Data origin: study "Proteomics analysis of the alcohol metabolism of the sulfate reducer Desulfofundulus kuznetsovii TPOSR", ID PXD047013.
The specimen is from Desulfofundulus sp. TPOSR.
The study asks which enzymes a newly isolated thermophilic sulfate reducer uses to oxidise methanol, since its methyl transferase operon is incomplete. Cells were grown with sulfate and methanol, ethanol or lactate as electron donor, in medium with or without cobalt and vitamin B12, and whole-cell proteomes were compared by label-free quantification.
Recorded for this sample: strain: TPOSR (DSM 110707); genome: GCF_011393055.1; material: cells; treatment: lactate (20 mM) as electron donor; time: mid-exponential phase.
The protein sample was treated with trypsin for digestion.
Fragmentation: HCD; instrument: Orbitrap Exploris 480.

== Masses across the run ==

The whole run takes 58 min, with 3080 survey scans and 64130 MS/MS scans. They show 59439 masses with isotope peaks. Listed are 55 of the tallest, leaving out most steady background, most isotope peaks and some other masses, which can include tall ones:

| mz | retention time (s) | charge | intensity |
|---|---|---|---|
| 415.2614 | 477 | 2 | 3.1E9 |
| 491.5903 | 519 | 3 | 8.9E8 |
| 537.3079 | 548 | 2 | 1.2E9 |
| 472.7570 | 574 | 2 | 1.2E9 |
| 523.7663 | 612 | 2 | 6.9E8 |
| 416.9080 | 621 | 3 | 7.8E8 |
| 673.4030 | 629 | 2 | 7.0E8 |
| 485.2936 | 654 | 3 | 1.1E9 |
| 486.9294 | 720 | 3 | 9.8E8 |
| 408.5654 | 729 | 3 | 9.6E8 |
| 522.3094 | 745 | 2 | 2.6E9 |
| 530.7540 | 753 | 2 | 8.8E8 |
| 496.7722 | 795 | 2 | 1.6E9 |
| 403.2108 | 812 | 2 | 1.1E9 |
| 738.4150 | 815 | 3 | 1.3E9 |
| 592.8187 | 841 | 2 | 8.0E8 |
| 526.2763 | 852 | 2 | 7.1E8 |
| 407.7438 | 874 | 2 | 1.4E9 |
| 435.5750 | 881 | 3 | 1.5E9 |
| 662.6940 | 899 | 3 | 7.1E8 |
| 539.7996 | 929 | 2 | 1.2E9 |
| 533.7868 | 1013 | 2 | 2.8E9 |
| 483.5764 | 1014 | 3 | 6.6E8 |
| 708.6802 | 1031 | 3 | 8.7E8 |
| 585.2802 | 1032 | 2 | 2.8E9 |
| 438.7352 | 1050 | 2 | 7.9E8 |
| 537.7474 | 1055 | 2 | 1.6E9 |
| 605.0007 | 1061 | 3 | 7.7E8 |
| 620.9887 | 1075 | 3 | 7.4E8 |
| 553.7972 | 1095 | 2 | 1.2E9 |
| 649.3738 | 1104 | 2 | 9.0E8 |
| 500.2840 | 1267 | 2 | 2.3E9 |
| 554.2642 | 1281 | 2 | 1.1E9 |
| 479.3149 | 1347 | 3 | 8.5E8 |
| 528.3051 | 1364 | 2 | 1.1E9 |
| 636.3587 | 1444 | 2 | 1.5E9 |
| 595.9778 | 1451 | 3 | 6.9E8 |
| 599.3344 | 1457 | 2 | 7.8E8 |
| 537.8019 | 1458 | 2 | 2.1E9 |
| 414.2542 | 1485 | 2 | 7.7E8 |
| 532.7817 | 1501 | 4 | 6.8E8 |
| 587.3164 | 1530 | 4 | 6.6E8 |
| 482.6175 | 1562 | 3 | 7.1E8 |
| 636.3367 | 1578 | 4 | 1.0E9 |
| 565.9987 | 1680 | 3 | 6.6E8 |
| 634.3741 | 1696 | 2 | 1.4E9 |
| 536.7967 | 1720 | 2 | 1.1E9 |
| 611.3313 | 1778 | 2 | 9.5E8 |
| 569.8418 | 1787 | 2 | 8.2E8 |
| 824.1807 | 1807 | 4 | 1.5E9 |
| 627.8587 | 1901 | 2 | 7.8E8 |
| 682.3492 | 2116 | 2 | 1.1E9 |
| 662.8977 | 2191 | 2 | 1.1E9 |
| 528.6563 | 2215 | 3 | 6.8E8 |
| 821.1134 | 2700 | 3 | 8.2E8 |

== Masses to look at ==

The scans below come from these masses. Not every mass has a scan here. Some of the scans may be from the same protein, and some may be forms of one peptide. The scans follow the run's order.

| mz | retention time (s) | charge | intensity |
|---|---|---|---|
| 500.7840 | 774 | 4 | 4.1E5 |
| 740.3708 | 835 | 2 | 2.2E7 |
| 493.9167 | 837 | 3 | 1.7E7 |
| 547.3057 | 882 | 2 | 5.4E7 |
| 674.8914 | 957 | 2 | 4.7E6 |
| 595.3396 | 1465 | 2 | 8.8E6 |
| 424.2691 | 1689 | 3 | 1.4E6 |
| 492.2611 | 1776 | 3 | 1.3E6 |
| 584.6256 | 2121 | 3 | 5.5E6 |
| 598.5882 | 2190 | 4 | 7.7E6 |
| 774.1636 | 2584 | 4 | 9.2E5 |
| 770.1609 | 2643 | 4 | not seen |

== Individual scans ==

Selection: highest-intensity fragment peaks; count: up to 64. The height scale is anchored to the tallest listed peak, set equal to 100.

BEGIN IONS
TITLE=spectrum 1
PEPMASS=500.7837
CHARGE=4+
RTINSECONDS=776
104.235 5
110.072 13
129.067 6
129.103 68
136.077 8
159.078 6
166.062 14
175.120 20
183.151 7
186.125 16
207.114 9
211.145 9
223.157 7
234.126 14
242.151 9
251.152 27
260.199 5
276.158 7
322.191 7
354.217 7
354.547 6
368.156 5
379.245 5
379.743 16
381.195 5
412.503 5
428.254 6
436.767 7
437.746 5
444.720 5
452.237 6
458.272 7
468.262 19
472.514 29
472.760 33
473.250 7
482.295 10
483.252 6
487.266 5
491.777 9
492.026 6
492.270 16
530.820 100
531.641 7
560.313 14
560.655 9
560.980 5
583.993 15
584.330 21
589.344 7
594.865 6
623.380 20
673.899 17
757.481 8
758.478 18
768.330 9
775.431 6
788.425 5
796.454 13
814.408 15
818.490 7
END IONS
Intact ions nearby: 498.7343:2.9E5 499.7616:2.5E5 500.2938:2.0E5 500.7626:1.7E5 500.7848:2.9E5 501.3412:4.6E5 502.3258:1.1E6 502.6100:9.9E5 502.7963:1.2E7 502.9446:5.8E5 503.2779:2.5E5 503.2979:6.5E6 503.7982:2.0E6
Peptide: LHASSGTTGKPIVVGYTRR 0.99
Protein: Phenylacetate-coenzyme A ligase (SAMN02745219_02829, A0A1M6KAR2, Desulfofundulus thermosubterraneus)
Assignments:
110.072,imm. H
136.077,imm. Y
175.120,y1
223.157,a2
251.152,b2
322.191,b3
354.217,y9^3
472.514,y18^4
482.295,y8^2
530.820,y9^2
560.313,y16^3
583.993,y17^3
584.330,y17^3 M+1
594.865,y10^2
623.380,y11^2
673.899,y12^2
796.454,y15^2

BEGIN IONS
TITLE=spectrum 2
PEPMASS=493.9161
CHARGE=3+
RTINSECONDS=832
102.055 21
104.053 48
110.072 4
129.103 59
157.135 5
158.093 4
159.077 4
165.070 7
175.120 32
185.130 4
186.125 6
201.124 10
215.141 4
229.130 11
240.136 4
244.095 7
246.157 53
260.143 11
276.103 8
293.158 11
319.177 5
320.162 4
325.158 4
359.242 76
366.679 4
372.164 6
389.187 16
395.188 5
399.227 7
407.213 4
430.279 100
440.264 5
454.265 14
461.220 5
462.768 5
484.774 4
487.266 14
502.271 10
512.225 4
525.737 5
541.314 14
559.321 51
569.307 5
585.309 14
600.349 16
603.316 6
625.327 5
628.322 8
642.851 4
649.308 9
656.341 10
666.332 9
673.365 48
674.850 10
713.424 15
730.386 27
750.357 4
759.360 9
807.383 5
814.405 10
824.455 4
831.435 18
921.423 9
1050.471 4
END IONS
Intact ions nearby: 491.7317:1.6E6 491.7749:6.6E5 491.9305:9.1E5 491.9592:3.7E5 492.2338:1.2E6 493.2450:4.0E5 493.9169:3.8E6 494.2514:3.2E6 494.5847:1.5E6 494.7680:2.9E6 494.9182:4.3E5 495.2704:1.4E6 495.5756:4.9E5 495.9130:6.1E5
Peptide: MKELM(ox)TGNEAIAR 0.99
Protein: Indolepyruvate oxidoreductase subunit IorA (SAMN02745219_02830, A0A1M6KAT7, Desulfofundulus thermosubterraneus)
Assignments:
102.055,imm. E
104.053,imm. M
157.135,internal AI-CO
158.093,y1-NH3
159.077,internal TG
175.120,y1
185.130,internal AI
229.130,y2-NH3
244.095,internal NE
246.157,y2
260.143,b2
325.158,b5^2
359.242,y3
366.679,b6-H2O^2
372.164,b3-NH3
389.187,b3
395.188,b7-H2O^2
407.213,y8-H2O^2
430.279,y4
461.220,b8^2
502.271,b4
525.737,b9^2
541.314,y5-H2O
559.321,y5
585.309,b5-CH4SO
642.851,y12-CH4SO^2
649.308,b5
656.341,y6-NH3
666.332,y12-NH3^2
673.365,y6
674.850,y12^2
730.386,y7
750.357,b6
807.383,b7
814.405,y8-NH3
831.435,y8
921.423,b8
1050.471,b9

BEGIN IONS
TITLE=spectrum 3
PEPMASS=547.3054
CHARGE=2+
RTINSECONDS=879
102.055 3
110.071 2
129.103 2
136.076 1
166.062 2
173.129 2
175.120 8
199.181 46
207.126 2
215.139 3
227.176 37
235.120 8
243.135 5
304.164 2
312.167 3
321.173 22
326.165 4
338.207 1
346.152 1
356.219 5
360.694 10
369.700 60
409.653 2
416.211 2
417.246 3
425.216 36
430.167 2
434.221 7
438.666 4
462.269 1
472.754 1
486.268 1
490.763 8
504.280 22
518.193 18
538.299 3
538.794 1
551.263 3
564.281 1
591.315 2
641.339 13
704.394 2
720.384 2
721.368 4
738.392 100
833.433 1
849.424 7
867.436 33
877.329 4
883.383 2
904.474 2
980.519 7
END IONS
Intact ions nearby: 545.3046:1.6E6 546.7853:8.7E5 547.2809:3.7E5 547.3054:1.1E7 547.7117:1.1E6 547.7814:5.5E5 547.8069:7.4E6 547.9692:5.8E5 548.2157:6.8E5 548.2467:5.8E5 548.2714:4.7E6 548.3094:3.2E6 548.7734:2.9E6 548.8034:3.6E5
Peptide: LLEPHSIER 0.99
Protein: Phenylacetate-coenzyme A ligase (SAMN02745219_02829, A0A1M6KAR2, Desulfofundulus thermosubterraneus)
Assignments:
102.055,imm. E
110.071,imm. H
175.120,y1
199.181,a2
207.126,internal PH-CO
215.139,internal LE-CO
227.176,b2
235.120,internal PH
243.135,internal LE
304.164,y2
312.167,y5-H2O^2
321.173,y5^2
338.207,b3-H2O
356.219,b3
360.694,y6-H2O^2
369.700,y6^2
417.246,y3
425.216,y7-H2O^2
434.221,y7^2
486.268,y4-H2O
490.763,y8^2
504.280,y4
538.299,precursor-H2O^2
538.794,precursor-NH3^2
564.281,internal PHSIE
641.339,y5
720.384,y6-H2O
721.368,y6-NH3
738.392,y6
849.424,y7-H2O
867.436,y7
980.519,y8

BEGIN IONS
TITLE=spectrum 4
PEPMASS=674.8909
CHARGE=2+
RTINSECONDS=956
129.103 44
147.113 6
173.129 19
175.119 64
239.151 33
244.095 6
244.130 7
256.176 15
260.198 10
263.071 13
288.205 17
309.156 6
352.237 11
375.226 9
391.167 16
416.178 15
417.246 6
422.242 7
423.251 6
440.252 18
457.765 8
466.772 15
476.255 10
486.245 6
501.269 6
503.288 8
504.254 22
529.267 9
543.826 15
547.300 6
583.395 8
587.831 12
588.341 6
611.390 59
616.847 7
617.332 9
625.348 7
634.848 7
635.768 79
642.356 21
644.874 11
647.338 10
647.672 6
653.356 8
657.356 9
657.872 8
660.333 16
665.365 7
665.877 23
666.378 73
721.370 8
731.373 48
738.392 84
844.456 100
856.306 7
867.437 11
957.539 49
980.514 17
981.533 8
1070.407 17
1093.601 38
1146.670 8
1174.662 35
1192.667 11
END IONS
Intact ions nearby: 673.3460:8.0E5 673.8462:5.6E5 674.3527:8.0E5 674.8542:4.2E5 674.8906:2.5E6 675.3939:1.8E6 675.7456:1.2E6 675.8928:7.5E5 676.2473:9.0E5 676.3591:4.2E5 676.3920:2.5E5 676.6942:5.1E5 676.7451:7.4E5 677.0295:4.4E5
Against scan 3, the neutral mass is about 255.17 Da heavier. Recurring here: scan 3's y1, y3, y6, y7 and y8. Shifted by that mass: scan 3's b3 to 611.390 (b5 here).
Peptide: VRLLEPHSIER 0.99
Protein: Phenylacetate-coenzyme A ligase (SAMN02745219_02829, A0A1M6KAR2, Desulfofundulus thermosubterraneus)
Assignments:
175.119,y1
239.151,b2-NH3
256.176,b2
352.237,b3-NH3
417.246,y3
423.251,b7^2
457.765,b8-H2O^2
466.772,b8^2
547.300,y9^2
583.395,a5
587.831,b10^2
611.390,b5
616.847,y10-NH3^2
625.348,y10^2
665.877,precursor-H2O^2
666.378,precursor-NH3^2
721.370,y6-NH3
738.392,y6
867.437,y7
980.514,y8
1093.601,y9
1146.670,a10
1174.662,b10
Further peaks fit a co-eluting peptide: M(ox)DKILANEEIR, 2+, precursor 674.35. Ions: b2 263.071, y2 288.205, b3 391.167, b5 617.332, y5 660.333, y6 731.373, y7 844.456, y8 957.539

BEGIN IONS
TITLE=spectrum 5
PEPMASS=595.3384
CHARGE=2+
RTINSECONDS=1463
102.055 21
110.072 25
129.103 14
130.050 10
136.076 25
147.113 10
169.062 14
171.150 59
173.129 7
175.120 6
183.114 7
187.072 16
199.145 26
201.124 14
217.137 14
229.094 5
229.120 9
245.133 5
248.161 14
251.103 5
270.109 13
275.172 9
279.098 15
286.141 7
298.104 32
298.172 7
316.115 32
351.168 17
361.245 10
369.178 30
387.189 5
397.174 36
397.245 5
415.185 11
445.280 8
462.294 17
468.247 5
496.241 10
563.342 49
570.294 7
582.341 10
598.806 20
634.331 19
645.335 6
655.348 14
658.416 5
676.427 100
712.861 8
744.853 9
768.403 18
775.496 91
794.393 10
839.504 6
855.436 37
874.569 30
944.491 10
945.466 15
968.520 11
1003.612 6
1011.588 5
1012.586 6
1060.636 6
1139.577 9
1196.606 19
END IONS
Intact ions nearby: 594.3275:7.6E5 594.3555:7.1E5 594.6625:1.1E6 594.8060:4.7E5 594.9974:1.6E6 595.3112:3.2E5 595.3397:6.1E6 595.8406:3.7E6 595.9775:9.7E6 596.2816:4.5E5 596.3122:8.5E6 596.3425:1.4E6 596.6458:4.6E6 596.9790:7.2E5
Peptide: EGEVVITTLTK 0.99
Protein: Phenylacetate-coenzyme A ligase (SAMN02745219_02829, A0A1M6KAR2, Desulfofundulus thermosubterraneus)
Assignments:
102.055,a1
129.103,y1-H2O
147.113,y1
169.062,b2-H2O
171.150,internal VV-CO
187.072,b2
199.145,internal VV
201.124,internal EV-CO
229.120,internal EV
248.161,y2
286.141,internal GEV
298.104,b3-H2O
316.115,b3
361.245,y3
387.189,a4
397.174,b4-H2O
415.185,b4
462.294,y4
496.241,b5-H2O
563.342,y5
658.416,y6-H2O
676.427,y6
775.496,y7
874.569,y8
1003.612,y9
1060.636,y10

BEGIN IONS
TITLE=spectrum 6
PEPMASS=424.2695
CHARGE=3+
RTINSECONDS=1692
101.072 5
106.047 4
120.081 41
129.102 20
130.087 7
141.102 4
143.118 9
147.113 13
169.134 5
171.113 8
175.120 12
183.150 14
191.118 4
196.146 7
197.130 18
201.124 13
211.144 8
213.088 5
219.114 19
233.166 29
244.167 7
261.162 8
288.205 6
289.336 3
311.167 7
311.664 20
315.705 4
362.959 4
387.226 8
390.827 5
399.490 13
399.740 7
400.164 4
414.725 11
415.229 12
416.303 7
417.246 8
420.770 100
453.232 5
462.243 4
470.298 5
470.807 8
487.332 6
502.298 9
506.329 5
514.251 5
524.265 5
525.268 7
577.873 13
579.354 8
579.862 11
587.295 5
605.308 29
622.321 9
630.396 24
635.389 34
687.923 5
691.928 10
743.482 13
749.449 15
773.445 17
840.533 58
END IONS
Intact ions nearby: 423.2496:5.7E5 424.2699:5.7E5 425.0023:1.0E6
Peptide: LFAVPLKEVVR 0.99
Protein: Phenylacetate-coenzyme A ligase (SAMN02745219_02829, A0A1M6KAR2, Desulfofundulus thermosubterraneus)
Assignments:
120.081,imm. F
175.120,y1
233.166,a2
261.162,b2
315.705,y5^2
420.770,y7^2
470.298,y8^2
502.298,y4
579.354,y10^2
630.396,y5
743.482,y6
840.533,y7

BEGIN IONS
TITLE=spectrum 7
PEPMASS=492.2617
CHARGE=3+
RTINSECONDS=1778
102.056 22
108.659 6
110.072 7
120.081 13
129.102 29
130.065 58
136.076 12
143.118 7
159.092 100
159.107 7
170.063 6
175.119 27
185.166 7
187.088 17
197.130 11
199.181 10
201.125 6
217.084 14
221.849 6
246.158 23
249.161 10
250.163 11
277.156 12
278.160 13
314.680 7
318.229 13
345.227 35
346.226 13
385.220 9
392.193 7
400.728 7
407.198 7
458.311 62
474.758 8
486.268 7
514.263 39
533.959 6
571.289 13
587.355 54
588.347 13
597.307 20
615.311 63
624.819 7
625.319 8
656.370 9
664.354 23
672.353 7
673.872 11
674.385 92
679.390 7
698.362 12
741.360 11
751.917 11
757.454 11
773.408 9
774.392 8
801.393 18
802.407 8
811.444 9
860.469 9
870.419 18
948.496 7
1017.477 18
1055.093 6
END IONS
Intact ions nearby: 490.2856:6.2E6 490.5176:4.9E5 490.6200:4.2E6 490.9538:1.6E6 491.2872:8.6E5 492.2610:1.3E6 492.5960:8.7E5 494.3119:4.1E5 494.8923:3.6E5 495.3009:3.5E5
Peptide: RDLETWSELVAR 0.99
Protein: Phenylacetate-coenzyme A ligase (SAMN02745219_02829, A0A1M6KAR2, Desulfofundulus thermosubterraneus)
Assignments:
102.056,imm. E
159.092,imm. W
175.119,y1
217.084,internal SE
246.158,y2
345.227,y3
385.220,b3
392.193,b6-H2O^2
458.311,y4
486.268,a4
514.263,b4
587.355,y5
597.307,b5-H2O
615.311,b5
656.370,y6-H2O
674.385,y6
801.393,b6
860.469,y7
870.419,b7-H2O
1017.477,b8

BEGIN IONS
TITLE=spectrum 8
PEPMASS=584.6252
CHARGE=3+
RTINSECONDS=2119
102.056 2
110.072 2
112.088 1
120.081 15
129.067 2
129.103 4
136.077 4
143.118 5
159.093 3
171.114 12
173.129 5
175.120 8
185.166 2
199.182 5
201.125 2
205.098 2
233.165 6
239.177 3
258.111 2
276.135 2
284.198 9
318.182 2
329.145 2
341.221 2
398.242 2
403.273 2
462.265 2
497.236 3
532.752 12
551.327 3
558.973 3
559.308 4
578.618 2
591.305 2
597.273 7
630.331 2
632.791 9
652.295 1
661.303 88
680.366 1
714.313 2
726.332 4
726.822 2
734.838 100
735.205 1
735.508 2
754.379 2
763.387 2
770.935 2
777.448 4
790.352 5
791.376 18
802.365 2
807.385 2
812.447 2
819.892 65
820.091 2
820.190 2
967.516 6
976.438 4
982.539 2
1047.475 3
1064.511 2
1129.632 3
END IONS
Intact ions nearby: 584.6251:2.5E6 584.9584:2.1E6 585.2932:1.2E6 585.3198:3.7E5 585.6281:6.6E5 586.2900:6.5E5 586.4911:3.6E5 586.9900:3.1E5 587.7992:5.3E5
Peptide: LGLFGAEAWSEEMRR 0.99
Protein: Phenylacetate-coenzyme A ligase (SAMN02745219_02829, A0A1M6KAR2, Desulfofundulus thermosubterraneus)
Assignments:
102.056,imm. E
112.088,imm. R-NH3
120.081,imm. F
129.067,internal GA
143.118,a2
159.093,imm. W
171.114,b2
175.120,y1
205.098,internal FG
258.111,internal GAE
276.135,internal FGA
284.198,b3
318.182,internal GLF
329.145,internal GAEA
462.265,y3
497.236,y7^2
532.752,y8^2
578.618,precursor-H2O^3
591.305,y4
597.273,y9^2
632.791,y10^2
652.295,y11-H2O^2
661.303,y11^2
726.332,y12-NH3^2
734.838,y12^2
790.352,y6-NH3
791.376,y13^2
807.385,y6
819.892,y14^2
976.438,y7-NH3
1047.475,y8-NH3

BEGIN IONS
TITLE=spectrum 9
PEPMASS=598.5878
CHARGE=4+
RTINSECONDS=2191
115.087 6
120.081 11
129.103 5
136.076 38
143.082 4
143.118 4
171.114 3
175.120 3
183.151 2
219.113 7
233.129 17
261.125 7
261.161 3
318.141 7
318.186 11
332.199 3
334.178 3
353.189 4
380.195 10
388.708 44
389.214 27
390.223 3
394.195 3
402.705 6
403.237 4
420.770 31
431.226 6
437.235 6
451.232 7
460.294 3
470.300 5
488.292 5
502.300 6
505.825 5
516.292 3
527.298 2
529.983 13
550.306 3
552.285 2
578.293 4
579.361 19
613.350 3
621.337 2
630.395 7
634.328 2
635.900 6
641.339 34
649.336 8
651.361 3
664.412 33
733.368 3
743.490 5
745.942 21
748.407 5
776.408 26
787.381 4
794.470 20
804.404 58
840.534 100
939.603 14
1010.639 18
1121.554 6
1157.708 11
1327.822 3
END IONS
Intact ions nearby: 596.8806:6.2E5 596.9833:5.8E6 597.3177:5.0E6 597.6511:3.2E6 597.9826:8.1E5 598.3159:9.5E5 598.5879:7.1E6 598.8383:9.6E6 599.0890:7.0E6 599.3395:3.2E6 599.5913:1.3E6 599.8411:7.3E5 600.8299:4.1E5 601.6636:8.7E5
Against scan 6, the neutral mass is about 1120.54 Da heavier. Shared peaks include that scan's y1, y4, y5, y7, y7^2, y8^2 and y10^2.
Peptide: AALRDNYPYGLFAVPLKEVVR 0.99
Protein: Phenylacetate-coenzyme A ligase (SAMN02745219_02829, A0A1M6KAR2, Desulfofundulus thermosubterraneus)
Assignments:
115.087,a2
120.081,imm. F
136.076,imm. Y
143.082,b2
143.118,internal GL-CO
171.114,internal GL
175.120,y1
219.113,internal FA
233.129,internal YP-CO
261.125,internal YP
261.161,internal LF
332.199,internal LFA
334.178,internal YGL
394.195,b7-NH3^2
402.705,b7^2
420.770,y7^2
451.232,b8^2
470.300,y8^2
502.300,y4
505.825,y9^2
527.298,b5
529.983,y14^3
579.361,y10^2
630.395,y5
635.900,y11^2
641.339,b6
649.336,internal PYGLFA
664.412,y12^2
745.942,y13^2
776.408,b14^2
787.381,b7-NH3
794.470,y14^2
804.404,b7
840.534,y7
939.603,y8
1010.639,y9
1121.554,b10
1157.708,y10
1327.822,y12

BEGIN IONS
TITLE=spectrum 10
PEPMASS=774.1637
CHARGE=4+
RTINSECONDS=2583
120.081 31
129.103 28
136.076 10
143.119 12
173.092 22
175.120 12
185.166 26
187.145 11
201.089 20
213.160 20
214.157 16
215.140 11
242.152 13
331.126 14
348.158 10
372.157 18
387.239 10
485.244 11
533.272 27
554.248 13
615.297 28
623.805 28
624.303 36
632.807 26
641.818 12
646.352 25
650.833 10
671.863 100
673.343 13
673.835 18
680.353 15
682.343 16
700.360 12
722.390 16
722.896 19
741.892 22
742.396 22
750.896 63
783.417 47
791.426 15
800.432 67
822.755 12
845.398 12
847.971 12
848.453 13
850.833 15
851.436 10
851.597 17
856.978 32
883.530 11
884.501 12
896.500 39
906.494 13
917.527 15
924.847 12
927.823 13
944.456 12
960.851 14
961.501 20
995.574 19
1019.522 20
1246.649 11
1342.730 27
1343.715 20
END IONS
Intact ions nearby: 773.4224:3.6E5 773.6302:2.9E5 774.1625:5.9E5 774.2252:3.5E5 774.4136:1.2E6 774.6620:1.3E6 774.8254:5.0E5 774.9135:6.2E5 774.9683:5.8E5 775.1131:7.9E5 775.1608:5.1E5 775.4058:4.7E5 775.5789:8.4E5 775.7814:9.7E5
Peptide: QIM(ox)LMKDFGTTVLVGTPSYVLHLGETAR 0.85
Protein: Phenylacetate-coenzyme A ligase (SAMN02745219_02829, A0A1M6KAR2, Desulfofundulus thermosubterraneus)
Assignments:
120.081,imm. F
136.076,imm. Y
173.092,internal TA
175.120,y1
185.166,internal VL-CO
213.160,internal VL
214.157,a2
242.152,b2
348.158,internal PSY
372.157,b3-NH3
485.244,b4-NH3
533.272,y5
615.297,b5-H2O
632.807,b11-H2O^2
641.818,b11^2
646.352,y6
671.863,y12^2
682.343,b12-H2O^2
722.390,y13^2
722.896,y13^2 M+1
741.892,y14-H2O^2
742.396,y14-NH3^2
750.896,y14^2
783.417,y7
791.426,y15-H2O^2
800.432,y15^2
847.971,y16-H2O^2
848.453,y16-NH3^2
856.978,y16^2
896.500,y8
995.574,y9
1342.730,y12

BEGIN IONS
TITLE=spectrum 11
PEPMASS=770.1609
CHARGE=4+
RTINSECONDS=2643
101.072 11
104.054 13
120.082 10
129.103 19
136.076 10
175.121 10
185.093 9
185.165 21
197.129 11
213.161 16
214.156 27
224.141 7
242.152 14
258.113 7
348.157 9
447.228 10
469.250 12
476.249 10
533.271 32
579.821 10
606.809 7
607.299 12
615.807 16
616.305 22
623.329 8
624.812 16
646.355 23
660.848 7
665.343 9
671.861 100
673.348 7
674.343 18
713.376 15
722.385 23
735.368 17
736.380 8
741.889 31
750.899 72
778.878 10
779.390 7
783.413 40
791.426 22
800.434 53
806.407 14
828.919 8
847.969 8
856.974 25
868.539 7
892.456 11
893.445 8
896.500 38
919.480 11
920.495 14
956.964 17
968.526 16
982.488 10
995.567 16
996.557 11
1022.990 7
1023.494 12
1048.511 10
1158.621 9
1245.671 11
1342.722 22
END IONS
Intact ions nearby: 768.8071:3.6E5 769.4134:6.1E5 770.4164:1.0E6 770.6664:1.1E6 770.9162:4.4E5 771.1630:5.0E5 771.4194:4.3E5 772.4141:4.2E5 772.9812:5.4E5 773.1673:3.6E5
Compared with scan 10, the neutral mass is about 16.01 Da lighter. The peaks in common include that scan's y8, y9, y12, y12^2, y13^2, y14^2, y15^2 and y16^2.
Peptide: QIMLMKDFGTTVLVGTPSYVLHLGETAR 0.99
Protein: Phenylacetate-coenzyme A ligase (SAMN02745219_02829, A0A1M6KAR2, Desulfofundulus thermosubterraneus)
Assignments:
101.072,a1
104.054,imm. M
120.082,imm. F
136.076,imm. Y
175.121,y1
185.093,internal PS
185.165,internal VL-CO
213.161,internal VL
214.156,a2
224.141,b2-H2O
242.152,b2
348.157,internal PSY
447.228,internal PSYV
469.250,b4-NH3
476.249,y4
533.271,y5
579.821,y10^2
623.329,y11^2
624.812,b11-H2O^2
646.355,y6
671.861,y12^2
674.343,b12-H2O^2
713.376,y13-H2O^2
722.385,y13^2
741.889,y14-H2O^2
750.899,y14^2
783.413,y7
791.426,y15-H2O^2
800.434,y15^2
847.969,y16-H2O^2
856.974,y16^2
896.500,y8
968.526,b27^3
995.567,y9
1158.621,y10
1245.671,y11
1342.722,y12

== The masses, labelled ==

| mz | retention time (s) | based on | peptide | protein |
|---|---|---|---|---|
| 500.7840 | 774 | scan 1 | LHASSGTTGKPIVVGYTRR | Phenylacetate-coenzyme A ligase (A0A1M6KAR2) |
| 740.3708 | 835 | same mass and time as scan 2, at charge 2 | MKELM(ox)TGNEAIAR | Indolepyruvate oxidoreductase subunit IorA (A0A1M6KAT7) |
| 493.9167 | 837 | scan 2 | MKELM(ox)TGNEAIAR | Indolepyruvate oxidoreductase subunit IorA (A0A1M6KAT7) |
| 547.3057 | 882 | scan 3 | LLEPHSIER | Phenylacetate-coenzyme A ligase (A0A1M6KAR2) |
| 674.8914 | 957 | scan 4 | VRLLEPHSIER | Phenylacetate-coenzyme A ligase (A0A1M6KAR2) |
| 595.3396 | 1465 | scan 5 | EGEVVITTLTK | Phenylacetate-coenzyme A ligase (A0A1M6KAR2) |
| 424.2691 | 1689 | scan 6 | LFAVPLKEVVR | Phenylacetate-coenzyme A ligase (A0A1M6KAR2) |
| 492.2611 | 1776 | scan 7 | RDLETWSELVAR | Phenylacetate-coenzyme A ligase (A0A1M6KAR2) |
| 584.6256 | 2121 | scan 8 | LGLFGAEAWSEEMRR | Phenylacetate-coenzyme A ligase (A0A1M6KAR2) |
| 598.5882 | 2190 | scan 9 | AALRDNYPYGLFAVPLKEVVR | Phenylacetate-coenzyme A ligase (A0A1M6KAR2) |
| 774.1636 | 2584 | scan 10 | QIM(ox)LMKDFGTTVLVGTPSYVLHLGETAR | Phenylacetate-coenzyme A ligase (A0A1M6KAR2) |
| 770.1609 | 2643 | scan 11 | QIMLMKDFGTTVLVGTPSYVLHLGETAR | Phenylacetate-coenzyme A ligase (A0A1M6KAR2) |

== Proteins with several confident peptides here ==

- Scans 1, 3, 4, 5, 6, 7, 8, 9, 10 and 11: 9 peptides of Phenylacetate-coenzyme A ligase (SAMN02745219_02829, A0A1M6KAR2, Desulfofundulus thermosubterraneus). These scans cover residues 66-116, 166-193, 206-220, 279-289 and 408-418 of its 434 residues.